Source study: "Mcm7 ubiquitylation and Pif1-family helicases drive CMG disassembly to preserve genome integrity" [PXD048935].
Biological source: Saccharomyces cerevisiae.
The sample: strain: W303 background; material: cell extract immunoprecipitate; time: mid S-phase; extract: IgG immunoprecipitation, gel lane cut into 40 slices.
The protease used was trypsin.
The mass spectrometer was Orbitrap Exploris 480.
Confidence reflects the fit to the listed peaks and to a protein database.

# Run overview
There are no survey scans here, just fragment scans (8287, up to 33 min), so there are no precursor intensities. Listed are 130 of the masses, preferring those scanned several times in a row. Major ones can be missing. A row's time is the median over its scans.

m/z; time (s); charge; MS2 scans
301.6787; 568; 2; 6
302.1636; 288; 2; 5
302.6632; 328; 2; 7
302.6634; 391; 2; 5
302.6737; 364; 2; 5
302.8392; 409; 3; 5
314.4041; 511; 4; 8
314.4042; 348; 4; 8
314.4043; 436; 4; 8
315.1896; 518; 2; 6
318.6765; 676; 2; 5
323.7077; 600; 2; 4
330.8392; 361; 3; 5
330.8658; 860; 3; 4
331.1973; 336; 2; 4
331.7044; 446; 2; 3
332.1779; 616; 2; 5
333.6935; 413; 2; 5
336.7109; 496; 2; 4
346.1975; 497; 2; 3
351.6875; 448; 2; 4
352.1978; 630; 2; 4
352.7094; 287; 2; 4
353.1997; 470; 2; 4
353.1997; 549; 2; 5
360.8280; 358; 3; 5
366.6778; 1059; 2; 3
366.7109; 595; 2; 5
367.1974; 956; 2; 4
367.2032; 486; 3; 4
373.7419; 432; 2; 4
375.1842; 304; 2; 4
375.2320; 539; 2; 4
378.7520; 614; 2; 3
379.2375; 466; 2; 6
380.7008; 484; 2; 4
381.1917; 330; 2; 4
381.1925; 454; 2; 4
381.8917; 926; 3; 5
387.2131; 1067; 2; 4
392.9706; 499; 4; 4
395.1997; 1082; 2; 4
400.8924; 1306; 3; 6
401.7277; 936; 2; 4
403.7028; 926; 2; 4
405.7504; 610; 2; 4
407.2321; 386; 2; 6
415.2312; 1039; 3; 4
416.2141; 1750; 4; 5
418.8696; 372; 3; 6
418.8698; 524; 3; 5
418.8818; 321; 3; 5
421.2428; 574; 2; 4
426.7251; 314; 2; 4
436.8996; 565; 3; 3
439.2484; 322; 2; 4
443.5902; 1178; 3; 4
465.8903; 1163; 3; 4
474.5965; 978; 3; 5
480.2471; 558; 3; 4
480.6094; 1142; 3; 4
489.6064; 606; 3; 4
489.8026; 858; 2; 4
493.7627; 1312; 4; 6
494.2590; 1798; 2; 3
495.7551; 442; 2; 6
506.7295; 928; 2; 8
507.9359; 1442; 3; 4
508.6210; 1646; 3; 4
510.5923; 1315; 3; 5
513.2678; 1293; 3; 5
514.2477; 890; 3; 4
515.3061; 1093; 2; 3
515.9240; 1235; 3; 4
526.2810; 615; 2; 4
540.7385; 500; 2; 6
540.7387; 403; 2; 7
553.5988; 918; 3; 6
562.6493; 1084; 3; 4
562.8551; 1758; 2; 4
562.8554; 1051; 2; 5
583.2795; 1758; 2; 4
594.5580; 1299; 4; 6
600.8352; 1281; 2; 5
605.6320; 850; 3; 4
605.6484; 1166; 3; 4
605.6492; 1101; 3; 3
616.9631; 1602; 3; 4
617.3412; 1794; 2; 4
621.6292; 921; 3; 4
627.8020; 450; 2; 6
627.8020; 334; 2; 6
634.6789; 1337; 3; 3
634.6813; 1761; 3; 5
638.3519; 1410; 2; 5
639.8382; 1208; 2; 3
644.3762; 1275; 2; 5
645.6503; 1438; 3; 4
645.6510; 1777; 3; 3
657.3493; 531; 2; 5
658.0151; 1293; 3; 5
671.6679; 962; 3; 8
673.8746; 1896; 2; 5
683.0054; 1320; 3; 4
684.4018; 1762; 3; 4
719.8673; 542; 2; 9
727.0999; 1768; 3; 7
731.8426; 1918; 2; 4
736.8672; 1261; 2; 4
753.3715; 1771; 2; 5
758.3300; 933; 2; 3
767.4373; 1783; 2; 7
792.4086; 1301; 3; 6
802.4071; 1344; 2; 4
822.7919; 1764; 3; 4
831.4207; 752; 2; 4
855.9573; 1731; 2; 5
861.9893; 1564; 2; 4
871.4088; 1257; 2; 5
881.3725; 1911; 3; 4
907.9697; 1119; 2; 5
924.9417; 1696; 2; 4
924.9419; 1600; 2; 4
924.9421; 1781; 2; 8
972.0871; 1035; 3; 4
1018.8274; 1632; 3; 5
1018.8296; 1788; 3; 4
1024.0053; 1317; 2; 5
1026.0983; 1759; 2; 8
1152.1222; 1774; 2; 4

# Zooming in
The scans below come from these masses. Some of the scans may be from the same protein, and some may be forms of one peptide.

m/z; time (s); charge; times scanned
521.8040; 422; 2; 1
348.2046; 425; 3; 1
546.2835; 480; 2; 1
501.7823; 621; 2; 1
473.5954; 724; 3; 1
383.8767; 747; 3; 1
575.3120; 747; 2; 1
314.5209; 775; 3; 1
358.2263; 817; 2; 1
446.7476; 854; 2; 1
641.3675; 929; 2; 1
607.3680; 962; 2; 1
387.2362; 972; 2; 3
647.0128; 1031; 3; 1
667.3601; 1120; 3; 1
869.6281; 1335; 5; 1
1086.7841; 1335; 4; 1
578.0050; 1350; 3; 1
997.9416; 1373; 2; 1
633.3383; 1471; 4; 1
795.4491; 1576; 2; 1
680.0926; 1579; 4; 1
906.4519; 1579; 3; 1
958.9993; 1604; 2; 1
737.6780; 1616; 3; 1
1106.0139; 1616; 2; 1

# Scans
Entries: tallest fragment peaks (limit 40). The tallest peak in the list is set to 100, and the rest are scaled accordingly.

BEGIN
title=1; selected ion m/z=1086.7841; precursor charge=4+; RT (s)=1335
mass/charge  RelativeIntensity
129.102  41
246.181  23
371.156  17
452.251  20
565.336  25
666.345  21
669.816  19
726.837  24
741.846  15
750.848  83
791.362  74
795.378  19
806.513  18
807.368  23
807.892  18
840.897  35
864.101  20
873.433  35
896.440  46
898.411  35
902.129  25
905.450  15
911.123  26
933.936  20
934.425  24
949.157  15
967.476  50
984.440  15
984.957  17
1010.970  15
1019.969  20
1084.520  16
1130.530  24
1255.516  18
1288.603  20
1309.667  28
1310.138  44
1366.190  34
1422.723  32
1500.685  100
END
Rank 1: KLTQNQEHTEENEVDATAKPTGPVILPDGTYATESAFDVK 90%
Interpreted peaks:
129.102 y1-H2O
246.181 y2
371.156 internal PDGT
452.251 internal PTGPV
565.336 internal PTGPVI
666.345 y6
669.816 b11++
726.837 b12++
741.846 y14-H2O++
750.848 y14++
791.362 b13++
795.378 y7
840.897 b14++
873.433 b24+++
896.440 y8
898.411 b15++
911.123 b25+++
933.936 b16++
967.476 y9
984.440 b17++
1010.970 b18-H2O++
1019.969 b18++
1130.530 y10
1288.603 y12
1366.190 b25++
1422.723 b26++
1500.685 y14

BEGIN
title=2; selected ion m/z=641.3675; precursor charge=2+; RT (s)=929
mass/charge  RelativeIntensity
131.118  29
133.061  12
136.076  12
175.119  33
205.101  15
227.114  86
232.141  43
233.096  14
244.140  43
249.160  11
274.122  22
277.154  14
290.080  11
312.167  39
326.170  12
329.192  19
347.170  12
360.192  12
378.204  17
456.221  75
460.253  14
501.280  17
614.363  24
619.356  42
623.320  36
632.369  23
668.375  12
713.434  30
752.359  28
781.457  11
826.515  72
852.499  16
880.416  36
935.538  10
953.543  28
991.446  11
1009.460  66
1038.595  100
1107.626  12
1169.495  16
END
Rank 1: SRPDIVIATPGR 99%
Interpreted peaks:
175.119 y1
227.114 b2-NH3
232.141 y2
244.140 b2
312.167 y3-NH3
326.170 internal PDI
329.192 y3
456.221 b4
501.280 y5
614.363 y6
632.369 p-H2O++
668.375 b6
713.434 y7
781.457 b7
826.515 y8
852.499 b8
935.538 b9-H2O
953.543 b9
1038.595 y10
1107.626 b11
Likely also present: LC[Carbamidomethyl]EQEYLDGR (2+), giving b2 274.122, y3 347.170, y4 460.253, y5 623.320, y6 752.359, y7 880.416, y8 1009.460, y9 1169.495

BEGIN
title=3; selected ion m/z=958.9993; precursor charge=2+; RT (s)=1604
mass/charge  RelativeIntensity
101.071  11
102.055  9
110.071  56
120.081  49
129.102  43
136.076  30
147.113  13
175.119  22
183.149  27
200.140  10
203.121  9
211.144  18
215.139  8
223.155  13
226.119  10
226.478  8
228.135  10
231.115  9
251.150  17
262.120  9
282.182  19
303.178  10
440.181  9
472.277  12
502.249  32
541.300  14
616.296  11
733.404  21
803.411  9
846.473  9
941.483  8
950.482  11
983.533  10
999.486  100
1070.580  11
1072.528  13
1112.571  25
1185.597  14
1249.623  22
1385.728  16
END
Rank 1: VMTSISILLDEVNPEEK 90%
Interpreted peaks:
102.055 immonium E
129.102 y1-H2O
147.113 y1
203.121 a2
231.115 b2
502.249 y4
616.296 y5
950.482 p-NH3++
1072.528 y9
1185.597 y10
1385.728 y12

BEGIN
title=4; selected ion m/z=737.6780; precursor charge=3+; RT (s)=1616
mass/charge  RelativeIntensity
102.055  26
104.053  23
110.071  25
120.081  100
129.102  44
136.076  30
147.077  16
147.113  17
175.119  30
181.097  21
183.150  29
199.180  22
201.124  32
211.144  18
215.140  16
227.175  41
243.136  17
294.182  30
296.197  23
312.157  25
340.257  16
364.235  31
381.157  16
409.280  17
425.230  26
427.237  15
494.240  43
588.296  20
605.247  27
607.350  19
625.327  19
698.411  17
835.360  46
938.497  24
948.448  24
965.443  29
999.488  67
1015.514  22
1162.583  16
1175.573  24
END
Rank 1: NSASFNVDSVEILVMDEADR 90%
Interpreted peaks:
102.055 immonium E
104.053 immonium M
120.081 immonium F
175.119 y1
181.097 y3++
605.247 y5
835.360 b8
948.448 y8
Likely also present: KLDEIVMEGFLNNLTFTTK (3+), giving y1 147.113, b6 698.411, y8 938.497, b9 1015.514, b10 1162.583

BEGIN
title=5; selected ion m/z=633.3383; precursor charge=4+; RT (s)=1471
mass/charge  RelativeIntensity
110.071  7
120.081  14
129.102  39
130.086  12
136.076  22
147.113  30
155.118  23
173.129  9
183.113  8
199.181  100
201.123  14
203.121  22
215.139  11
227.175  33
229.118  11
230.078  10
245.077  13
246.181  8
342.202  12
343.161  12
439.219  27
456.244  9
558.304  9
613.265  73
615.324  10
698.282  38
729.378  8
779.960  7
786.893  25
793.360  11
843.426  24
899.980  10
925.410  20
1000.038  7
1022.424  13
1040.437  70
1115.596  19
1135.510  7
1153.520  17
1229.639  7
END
Against scan 3, the neutral mass is about 613.34 Da heavier. The peaks in common include that scan's y1. Shifted by that mass: that scan's y4 to 1115.596 (y9 here), y5 to 1229.639 (y10 here).
Rank 1: VMTSISILLDEVNPEEKKEEVK 85%
Interpreted peaks:
129.102 y1-H2O
130.086 y1-NH3
147.113 y1
203.121 a2
246.181 y2
342.202 internal LLD
343.161 internal EVN
558.304 y9++
615.324 y10++
729.378 y12++
786.893 y13++
843.426 y14++
899.980 y15++
1000.038 y17++
1115.596 y9
1229.639 y10

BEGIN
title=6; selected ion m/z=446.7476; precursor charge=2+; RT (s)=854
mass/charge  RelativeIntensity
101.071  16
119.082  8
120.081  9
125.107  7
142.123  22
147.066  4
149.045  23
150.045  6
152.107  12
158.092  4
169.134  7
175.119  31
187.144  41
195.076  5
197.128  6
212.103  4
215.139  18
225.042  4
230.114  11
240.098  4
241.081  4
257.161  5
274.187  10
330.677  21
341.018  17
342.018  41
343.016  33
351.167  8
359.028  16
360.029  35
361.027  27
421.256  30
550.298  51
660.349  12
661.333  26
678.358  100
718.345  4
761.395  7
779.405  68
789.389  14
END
Rank 1: LTQEFVR 99%
Interpreted peaks:
101.071 immonium Q
120.081 immonium F
158.092 y1-NH3
175.119 y1
187.144 a2
197.128 b2-H2O
212.103 internal TQ-H2O
215.139 b2
230.114 internal TQ
257.161 y2-NH3
274.187 y2
330.677 y5-H2O++
421.256 y3
550.298 y4
660.349 y5-H2O
661.333 y5-NH3
678.358 y5
761.395 y6-H2O
779.405 y6

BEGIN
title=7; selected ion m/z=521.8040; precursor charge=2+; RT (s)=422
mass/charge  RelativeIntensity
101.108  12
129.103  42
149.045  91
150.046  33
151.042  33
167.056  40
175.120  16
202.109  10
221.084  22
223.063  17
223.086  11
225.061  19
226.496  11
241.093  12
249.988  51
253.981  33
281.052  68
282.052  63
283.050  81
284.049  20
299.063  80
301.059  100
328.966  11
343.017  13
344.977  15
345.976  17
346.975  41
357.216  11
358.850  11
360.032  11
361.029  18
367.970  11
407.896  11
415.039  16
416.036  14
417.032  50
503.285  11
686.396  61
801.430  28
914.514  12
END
Rank 1: KLDPTGQKR 90%
Interpreted peaks:
101.108 a1
175.120 y1
357.216 b3
686.396 y6
801.430 y7
914.514 y8

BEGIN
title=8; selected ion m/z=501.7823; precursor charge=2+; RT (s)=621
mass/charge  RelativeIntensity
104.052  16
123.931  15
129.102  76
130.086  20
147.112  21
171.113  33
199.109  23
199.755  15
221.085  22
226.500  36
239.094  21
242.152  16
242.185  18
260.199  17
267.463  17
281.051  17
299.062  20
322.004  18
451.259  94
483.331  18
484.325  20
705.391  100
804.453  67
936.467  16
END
Rank 1: unidentified

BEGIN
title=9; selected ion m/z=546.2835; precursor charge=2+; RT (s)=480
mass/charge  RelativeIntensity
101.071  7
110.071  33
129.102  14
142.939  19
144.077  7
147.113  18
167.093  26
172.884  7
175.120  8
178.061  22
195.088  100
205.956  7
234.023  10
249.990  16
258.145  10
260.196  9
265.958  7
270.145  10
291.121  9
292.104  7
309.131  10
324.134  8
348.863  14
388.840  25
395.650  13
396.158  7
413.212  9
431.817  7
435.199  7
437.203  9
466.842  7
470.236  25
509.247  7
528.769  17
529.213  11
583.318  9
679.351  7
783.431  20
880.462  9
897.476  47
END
Rank 1: GHNSIIGHEK 99%
Interpreted peaks:
110.071 immonium H
129.102 y1-H2O
147.113 y1
167.093 a2
195.088 b2
258.145 y2-H2O
291.121 b3-H2O
292.104 b3-NH3
309.131 b3
396.158 b4
413.212 y3
470.236 y4
509.247 b5
583.318 y5
679.351 b7
783.431 y7
880.462 y8-NH3
897.476 y8

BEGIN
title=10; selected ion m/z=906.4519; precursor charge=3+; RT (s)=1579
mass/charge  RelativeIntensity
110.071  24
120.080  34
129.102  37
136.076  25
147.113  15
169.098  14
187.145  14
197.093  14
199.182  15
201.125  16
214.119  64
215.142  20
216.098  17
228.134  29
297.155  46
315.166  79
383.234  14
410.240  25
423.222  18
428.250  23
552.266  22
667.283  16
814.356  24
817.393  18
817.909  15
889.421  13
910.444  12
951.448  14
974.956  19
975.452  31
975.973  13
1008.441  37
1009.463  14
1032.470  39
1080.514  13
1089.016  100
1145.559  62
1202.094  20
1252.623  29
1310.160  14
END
Rank 1: VNTLILDEADRLLQDGHFDEFEK 99%
Interpreted peaks:
110.071 immonium H
120.080 immonium F
129.102 y1-H2O
147.113 y1
197.093 b2-NH3
214.119 b2
216.098 internal NT
297.155 b3-H2O
315.166 b3
410.240 b4-H2O
423.222 y3
428.250 b4
552.266 y4
667.283 y5
814.356 y6
817.393 y13++
910.444 y15++
974.956 y16++
975.452 y16++ iso1
1008.441 y8
1032.470 y17++
1080.514 y18-NH3++
1089.016 y18++
1145.559 y19++
1202.094 y20++
1252.623 y21++

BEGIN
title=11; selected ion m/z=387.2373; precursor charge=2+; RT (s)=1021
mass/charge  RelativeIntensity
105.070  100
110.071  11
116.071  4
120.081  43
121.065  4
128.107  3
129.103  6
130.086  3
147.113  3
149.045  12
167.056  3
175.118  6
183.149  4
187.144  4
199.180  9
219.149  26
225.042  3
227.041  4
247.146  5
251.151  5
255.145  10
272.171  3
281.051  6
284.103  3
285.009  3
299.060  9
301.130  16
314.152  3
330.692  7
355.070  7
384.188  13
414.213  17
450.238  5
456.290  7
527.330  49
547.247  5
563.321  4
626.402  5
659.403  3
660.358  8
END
Rank 1: FVAALPR 99%
Interpreted peaks:
120.081 immonium F
175.118 y1
219.149 a2
247.146 b2
255.145 y2-NH3
272.171 y2
456.290 y4
527.330 y5
626.402 y6

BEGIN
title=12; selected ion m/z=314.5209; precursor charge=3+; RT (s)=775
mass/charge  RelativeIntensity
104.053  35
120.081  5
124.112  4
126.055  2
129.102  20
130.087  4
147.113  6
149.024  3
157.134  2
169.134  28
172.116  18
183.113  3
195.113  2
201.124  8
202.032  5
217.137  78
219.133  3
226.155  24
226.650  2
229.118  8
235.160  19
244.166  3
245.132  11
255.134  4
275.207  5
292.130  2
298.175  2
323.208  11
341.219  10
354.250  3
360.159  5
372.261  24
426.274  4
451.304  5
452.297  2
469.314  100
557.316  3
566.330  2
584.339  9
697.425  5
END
Rank 1: IMIDPPKK 99%
Interpreted peaks:
104.053 immonium M
129.102 y1-H2O
130.087 y1-NH3
147.113 y1
195.113 internal PP
201.124 internal ID-CO
217.137 a2
226.155 internal PK
226.650 y4-NH3++
229.118 internal ID
235.160 y4++
245.132 b2
275.207 y2
323.208 internal PPK
354.250 y3-H2O
360.159 internal MID
372.261 y3
451.304 y4-H2O
469.314 y4
566.330 y5-H2O
584.339 y5
697.425 y6

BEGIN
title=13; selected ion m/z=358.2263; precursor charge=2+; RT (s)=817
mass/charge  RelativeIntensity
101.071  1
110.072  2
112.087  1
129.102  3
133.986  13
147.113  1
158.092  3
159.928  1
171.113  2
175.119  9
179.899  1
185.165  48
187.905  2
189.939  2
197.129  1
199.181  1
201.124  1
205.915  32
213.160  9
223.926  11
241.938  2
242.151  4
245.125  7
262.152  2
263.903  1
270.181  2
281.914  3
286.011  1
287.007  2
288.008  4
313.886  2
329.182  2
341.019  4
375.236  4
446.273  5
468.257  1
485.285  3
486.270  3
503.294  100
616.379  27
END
Rank 1: VLGALSR 99%
Interpreted peaks:
112.087 immonium R-NH3
158.092 y1-NH3
171.113 internal LG
175.119 y1
185.165 a2
201.124 internal LS
213.160 b2
242.151 internal LGA
245.125 y2-NH3
262.152 y2
270.181 b3
329.182 internal GALS
375.236 y3
446.273 y4
485.285 y5-H2O
486.270 y5-NH3
503.294 y5
616.379 y6

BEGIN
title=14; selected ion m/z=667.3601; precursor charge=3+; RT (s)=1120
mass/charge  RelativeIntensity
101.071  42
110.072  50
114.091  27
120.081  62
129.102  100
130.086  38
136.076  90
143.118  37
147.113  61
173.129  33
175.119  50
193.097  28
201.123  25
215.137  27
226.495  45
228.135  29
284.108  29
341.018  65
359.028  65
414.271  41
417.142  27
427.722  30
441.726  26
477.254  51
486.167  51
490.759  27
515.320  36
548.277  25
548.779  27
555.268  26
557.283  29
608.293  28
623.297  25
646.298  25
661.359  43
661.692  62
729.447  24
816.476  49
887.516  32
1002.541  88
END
Rank 1: QDKREELVDASTLTGPIK 90%
Interpreted peaks:
101.071 a1
129.102 y1-H2O
130.086 y1-NH3
147.113 y1
414.271 y4
441.726 b7-NH3++
490.759 b8-H2O++
515.320 y5
548.277 b9-H2O++
548.779 b9-H2O++ iso1
557.283 b9++
661.359 p-H2O+++
661.692 p-NH3+++
729.447 y7
816.476 y8
887.516 y9
1002.541 y10

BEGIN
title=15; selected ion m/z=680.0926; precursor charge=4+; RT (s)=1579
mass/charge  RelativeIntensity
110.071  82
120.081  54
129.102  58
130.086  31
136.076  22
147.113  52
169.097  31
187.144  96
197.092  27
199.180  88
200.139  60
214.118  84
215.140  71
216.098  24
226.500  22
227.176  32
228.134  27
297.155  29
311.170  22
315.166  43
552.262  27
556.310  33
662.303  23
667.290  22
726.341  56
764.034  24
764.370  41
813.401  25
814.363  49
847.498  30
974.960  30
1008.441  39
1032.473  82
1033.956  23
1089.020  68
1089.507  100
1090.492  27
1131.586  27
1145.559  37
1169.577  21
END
The same neutral mass as scan 10, in a different charge state and at about the same time. Recurring here: scan 10's y4, y5, y6, y8, y16++, y17++, y18++ and y19++.
Rank 1: VNTLILDEADRLLQDGHFDEFEK 99%
Interpreted peaks:
110.071 immonium H
120.081 immonium F
129.102 y1-H2O
130.086 y1-NH3
147.113 y1
187.144 internal TL-CO
197.092 b2-NH3
199.180 internal LI-CO
214.118 b2
215.140 internal TL
216.098 internal NT
227.176 internal LI
297.155 b3-H2O
315.166 b3
552.262 y4
667.290 y5
726.341 y18+++
764.034 y19+++
764.370 y19+++ iso1
814.363 y6
974.960 y16++
1008.441 y8
1032.473 y17++
1089.020 y18++
1145.559 y19++

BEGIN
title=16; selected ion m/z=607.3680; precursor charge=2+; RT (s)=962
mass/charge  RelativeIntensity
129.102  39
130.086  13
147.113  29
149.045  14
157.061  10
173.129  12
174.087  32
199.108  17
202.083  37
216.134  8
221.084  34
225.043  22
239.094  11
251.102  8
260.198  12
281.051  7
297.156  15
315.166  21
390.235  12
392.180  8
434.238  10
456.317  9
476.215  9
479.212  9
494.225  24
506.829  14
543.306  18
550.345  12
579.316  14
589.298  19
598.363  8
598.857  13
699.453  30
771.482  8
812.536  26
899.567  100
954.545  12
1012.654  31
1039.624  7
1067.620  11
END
Rank 1: NSLSLSRPVLK 99%
Interpreted peaks:
129.102 y1-H2O
130.086 y1-NH3
147.113 y1
174.087 a2
202.083 b2
260.198 y2
297.156 b3-H2O
315.166 b3
456.317 y4
506.829 y9++
550.345 y10++
598.363 p-H2O++
598.857 p-NH3++
699.453 y6
812.536 y7
899.567 y8
954.545 b9
1012.654 y9
1039.624 a10
1067.620 b10

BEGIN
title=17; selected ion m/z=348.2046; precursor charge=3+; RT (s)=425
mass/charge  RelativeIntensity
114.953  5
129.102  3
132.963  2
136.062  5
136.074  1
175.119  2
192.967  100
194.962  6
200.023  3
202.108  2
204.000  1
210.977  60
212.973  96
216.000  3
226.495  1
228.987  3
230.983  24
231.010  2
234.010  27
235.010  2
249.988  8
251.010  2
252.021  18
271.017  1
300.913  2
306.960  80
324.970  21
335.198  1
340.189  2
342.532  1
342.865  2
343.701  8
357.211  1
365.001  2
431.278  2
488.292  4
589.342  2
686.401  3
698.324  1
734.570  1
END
The same neutral mass as scan 7, in a different charge state and at about the same time. Recurring here: that scan's b3, y1 and y6.
Rank 1: KLDPTGQKR 90%
Interpreted peaks:
175.119 y1
340.189 b3-NH3
342.532 p-NH3+++
343.701 y6++
357.211 b3
431.278 y3
488.292 y4
589.342 y5
686.401 y6

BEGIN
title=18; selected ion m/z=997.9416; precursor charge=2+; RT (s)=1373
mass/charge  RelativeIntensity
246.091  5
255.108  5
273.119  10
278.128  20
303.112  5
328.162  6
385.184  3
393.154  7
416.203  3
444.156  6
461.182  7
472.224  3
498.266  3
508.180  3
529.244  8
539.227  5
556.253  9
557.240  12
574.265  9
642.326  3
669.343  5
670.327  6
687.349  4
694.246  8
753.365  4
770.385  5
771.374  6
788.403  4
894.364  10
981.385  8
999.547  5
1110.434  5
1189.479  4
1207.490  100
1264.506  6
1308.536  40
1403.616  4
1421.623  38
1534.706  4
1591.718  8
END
Rank 1: GTNMGILTPSESLGEDDCR 99%
Interpreted peaks:
246.091 internal NM
255.108 b3-H2O
273.119 b3
278.128 y2
303.112 internal NMG
393.154 y3
444.156 b5-NH3
461.182 b5
508.180 y4
556.253 b6-H2O
557.240 b6-NH3
574.265 b6
669.343 b7-H2O
670.327 b7-NH3
687.349 b7
694.246 y6
770.385 b8-H2O
771.374 b8-NH3
788.403 b8
894.364 y8
1110.434 y10
1189.479 y11-H2O
1207.490 y11
1308.536 y12
1403.616 y13-H2O
1421.623 y13
1534.706 y14
1591.718 y15

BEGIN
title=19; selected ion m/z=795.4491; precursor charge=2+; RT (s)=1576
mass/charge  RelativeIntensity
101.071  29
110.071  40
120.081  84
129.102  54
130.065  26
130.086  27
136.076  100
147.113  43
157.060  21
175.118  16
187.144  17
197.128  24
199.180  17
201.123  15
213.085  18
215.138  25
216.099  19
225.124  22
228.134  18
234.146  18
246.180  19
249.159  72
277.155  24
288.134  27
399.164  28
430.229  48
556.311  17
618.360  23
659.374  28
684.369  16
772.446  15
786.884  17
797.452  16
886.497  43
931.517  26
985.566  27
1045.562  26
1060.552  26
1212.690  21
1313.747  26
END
Rank 1: YLTGGLVNLADNLVK 99%
Interpreted peaks:
129.102 y1-H2O
130.086 y1-NH3
136.076 immonium Y
147.113 y1
187.144 internal LT-CO
197.128 internal LT-H2O
215.138 internal LT
216.099 internal TGG
228.134 internal NL
246.180 y2
249.159 a2
277.155 b2
659.374 y6
772.446 y7
886.497 y8
931.517 b9
985.566 y9
1212.690 y12
1313.747 y13

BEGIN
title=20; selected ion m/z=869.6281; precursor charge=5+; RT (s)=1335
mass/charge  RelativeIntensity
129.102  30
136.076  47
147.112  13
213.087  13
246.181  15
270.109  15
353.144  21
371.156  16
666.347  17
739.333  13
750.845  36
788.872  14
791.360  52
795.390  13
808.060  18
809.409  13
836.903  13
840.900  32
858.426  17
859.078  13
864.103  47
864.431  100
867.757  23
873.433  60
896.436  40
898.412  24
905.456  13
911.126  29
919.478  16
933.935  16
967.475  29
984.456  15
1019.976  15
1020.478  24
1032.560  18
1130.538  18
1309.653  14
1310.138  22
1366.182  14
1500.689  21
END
Same neutral mass as scan 1, at another charge and at about the same time. Recurring here: that scan's y2, y6, y7, y8, y9, y10, y14 and y14++.
Rank 1: KLTQNQEHTEENEVDATAKPTGPVILPDGTYATESAFDVK 90%
Interpreted peaks:
129.102 y1-H2O
136.076 immonium Y
147.112 y1
213.087 internal PD
246.181 y2
270.109 internal PDG
371.156 internal PDGT
666.347 y6
750.845 y14++
791.360 b13++
795.390 y7
808.060 b22+++
840.900 b14++
873.433 b24+++
896.436 y8
898.412 b15++
911.126 b25+++
933.935 b16++
967.475 y9
984.456 b17++
1019.976 b18++
1020.478 b18++ iso1
1130.538 y10
1309.653 b24++
1366.182 b25++
1500.689 y14

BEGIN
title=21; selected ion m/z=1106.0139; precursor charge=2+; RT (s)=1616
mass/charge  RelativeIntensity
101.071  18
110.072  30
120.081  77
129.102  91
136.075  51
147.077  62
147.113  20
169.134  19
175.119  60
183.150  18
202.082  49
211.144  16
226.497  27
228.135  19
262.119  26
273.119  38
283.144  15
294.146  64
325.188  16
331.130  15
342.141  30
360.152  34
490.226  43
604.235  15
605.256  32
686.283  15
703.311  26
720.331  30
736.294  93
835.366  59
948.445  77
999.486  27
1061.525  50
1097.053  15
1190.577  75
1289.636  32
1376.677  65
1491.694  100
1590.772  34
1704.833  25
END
Same neutral mass as scan 4, at another charge and at about the same time. The peaks in common include scan 4's b8, y1, y5 and y8.
Rank 1: NSASFNVDSVEILVMDEADR 99%
Interpreted peaks:
120.081 immonium F
175.119 y1
202.082 b2
262.119 internal FN
273.119 b3
342.141 b4-H2O
360.152 b4
490.226 y4
604.235 b6-NH3
605.256 y5
703.311 b7-NH3
720.331 b7
736.294 y6
835.366 b8
948.445 y8
1061.525 y9
1190.577 y10
1289.636 y11
1376.677 b13
1491.694 y13
1590.772 y14
1704.833 y15

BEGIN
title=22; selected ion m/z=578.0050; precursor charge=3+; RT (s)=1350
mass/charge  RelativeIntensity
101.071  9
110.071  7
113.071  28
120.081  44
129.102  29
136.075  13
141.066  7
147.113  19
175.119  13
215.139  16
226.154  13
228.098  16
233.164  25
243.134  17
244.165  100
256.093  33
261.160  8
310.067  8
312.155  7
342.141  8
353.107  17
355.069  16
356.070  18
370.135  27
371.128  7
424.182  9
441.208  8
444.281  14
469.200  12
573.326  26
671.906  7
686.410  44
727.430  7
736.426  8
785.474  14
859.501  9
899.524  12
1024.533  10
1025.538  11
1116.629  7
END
Rank 1: FLELLEKDNTLIKR 90%
Interpreted peaks:
120.081 immonium F
175.119 y1
233.164 a2
261.160 b2
671.906 y11++
727.430 y12-H2O++
736.426 y12++
859.501 y7
1116.629 y9

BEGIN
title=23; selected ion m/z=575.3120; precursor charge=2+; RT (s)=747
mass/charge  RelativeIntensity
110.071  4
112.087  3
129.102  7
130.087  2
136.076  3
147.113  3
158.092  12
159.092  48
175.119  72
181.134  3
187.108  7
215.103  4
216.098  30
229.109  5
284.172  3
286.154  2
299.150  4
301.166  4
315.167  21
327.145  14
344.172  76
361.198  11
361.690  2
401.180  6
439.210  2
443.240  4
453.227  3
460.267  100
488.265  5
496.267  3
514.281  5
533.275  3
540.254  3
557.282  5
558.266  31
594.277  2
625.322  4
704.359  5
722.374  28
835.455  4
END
Rank 1: TNVIPHGFHK 99%
Interpreted peaks:
110.071 immonium H
129.102 y1-H2O
130.087 y1-NH3
147.113 y1
216.098 b2
284.172 y2
315.167 b3
361.690 y6++
488.265 y4
625.322 y5
722.374 y6
835.455 y7

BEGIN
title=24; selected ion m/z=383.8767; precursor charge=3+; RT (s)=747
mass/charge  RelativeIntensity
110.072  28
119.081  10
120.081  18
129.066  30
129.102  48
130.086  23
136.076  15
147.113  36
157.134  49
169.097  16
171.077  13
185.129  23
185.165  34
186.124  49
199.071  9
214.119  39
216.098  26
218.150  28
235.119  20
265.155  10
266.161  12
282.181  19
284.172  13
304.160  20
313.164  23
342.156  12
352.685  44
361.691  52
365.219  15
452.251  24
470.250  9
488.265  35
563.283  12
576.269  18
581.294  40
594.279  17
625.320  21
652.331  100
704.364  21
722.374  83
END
The same neutral mass as scan 23, in a different charge state and at about the same time. Recurring here: that scan's b2, y1, y2, y4, y5, y6 and y6++.
Rank 1: TNVIPHGFHK 99%
Interpreted peaks:
110.072 immonium H
120.081 immonium F
129.102 y1-H2O
130.086 y1-NH3
147.113 y1
199.071 b2-NH3
216.098 b2
266.161 y2-H2O
284.172 y2
313.164 y5++
342.156 internal HGF
361.691 y6++
470.250 y4-H2O
488.265 y4
576.269 internal PHGFH
625.320 y5
722.374 y6

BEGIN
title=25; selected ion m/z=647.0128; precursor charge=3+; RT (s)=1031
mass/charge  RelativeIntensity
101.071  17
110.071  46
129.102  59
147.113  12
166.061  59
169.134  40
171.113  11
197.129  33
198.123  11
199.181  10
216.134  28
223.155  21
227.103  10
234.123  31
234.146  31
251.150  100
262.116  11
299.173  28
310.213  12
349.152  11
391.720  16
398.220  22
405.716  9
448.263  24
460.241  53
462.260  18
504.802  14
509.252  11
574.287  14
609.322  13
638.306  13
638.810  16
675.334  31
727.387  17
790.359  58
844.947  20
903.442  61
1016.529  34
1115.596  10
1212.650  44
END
Rank 1: IHFNSKPVIIDTNPESK 99%
Interpreted peaks:
110.071 immonium H
129.102 y1-H2O
147.113 y1
169.134 internal PV-CO
197.129 internal PV
216.134 y2-H2O
223.155 a2
227.103 internal PE
234.146 y2
251.150 b2
310.213 internal PVI
349.152 internal FNS
398.220 b3
460.241 y4
462.260 b8++
574.287 y5
609.322 y16+++
675.334 y6
727.387 b6
790.359 y7
844.947 y15++
903.442 y8
1016.529 y9
1115.596 y10
1212.650 y11

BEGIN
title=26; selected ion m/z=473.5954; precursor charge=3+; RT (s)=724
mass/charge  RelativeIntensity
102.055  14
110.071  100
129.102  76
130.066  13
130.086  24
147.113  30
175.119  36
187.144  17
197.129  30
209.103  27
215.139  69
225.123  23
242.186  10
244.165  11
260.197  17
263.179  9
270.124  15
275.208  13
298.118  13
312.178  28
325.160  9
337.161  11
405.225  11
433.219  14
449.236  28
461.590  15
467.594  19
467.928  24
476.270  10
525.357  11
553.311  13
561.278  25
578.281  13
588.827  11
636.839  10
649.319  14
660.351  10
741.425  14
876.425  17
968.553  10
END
Rank 1: ELAHQVTDHLKK 99%
Interpreted peaks:
102.055 a1
110.071 immonium H
129.102 y1-H2O
130.086 y1-NH3
147.113 y1
209.103 internal AH
215.139 a2
225.123 b2-H2O
242.186 internal LK
263.179 y4++
275.208 y2
312.178 y5-NH3++
337.161 internal AHQ
433.219 b4-H2O
467.594 p-H2O+++
467.928 p-H2O+++ iso1
476.270 y8-NH3++
553.311 y9++
561.278 b5-H2O
588.827 y10++
636.839 b11++
660.351 b6-H2O
741.425 y6
876.425 b8-H2O
968.553 y8

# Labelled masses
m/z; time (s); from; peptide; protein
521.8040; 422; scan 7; KLDPTGQKR; DRS1
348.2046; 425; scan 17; KLDPTGQKR; DRS1
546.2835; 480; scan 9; GHNSIIGHEK; MAK5
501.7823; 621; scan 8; unlabelled; -
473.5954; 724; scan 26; ELAHQVTDHLKK; MAK5
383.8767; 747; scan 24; TNVIPHGFHK; SEC26
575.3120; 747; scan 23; TNVIPHGFHK; SEC26
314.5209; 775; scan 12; IMIDPPKK; DRS1
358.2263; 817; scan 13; VLGALSR; DRS1
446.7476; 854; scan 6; LTQEFVR; DRS1
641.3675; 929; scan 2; SRPDIVIATPGR; DRS1
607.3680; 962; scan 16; NSLSLSRPVLK; DRS1
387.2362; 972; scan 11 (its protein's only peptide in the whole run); FVAALPR; SEC2 (rests on one peptide)
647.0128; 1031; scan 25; IHFNSKPVIIDTNPESK; MAK5
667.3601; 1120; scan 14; QDKREELVDASTLTGPIK; SDA1
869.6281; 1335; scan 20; KLTQNQEHTEENEVDATAKPTGPVILPDGTYATESAFDVK; SEC26
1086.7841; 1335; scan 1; KLTQNQEHTEENEVDATAKPTGPVILPDGTYATESAFDVK; SEC26
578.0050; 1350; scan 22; FLELLEKDNTLIKR; MAK5
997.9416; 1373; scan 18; GTNMGILTPSESLGEDDCR; SEC26
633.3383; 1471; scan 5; VMTSISILLDEVNPEEKKEEVK; SEC26
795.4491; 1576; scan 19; YLTGGLVNLADNLVK; MAK5
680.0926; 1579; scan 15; VNTLILDEADRLLQDGHFDEFEK; MAK5
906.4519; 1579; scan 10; VNTLILDEADRLLQDGHFDEFEK; MAK5
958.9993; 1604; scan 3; VMTSISILLDEVNPEEK; SEC26
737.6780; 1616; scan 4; NSASFNVDSVEILVMDEADR; DRS1
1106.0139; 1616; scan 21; NSASFNVDSVEILVMDEADR; DRS1

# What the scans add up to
- Scans 1, 3, 5, 18, 20, 23 and 24: 5 peptides of Coatomer subunit beta (SEC26, P41810). These scans cover residues 496-535, 623-644, 792-801 and 888-906 of its 973 residues.
- Scans 2, 4, 6, 7, 12, 13, 16, 17 and 21: 7 peptides of ATP-dependent RNA helicase DRS1 (DRS1, P32892). These scans cover residues 234-244, 352-363, 370-389, 437-444, 449-455, 473-481 and 688-694 of its 752 residues.
- Scans 9, 10, 15, 19, 22, 25 and 26: 6 peptides of ATP-dependent RNA helicase MAK5 (MAK5, P38112). These scans cover residues 254-265, 310-323, 327-349, 418-434, 732-746 and 749-758 of its 773 residues.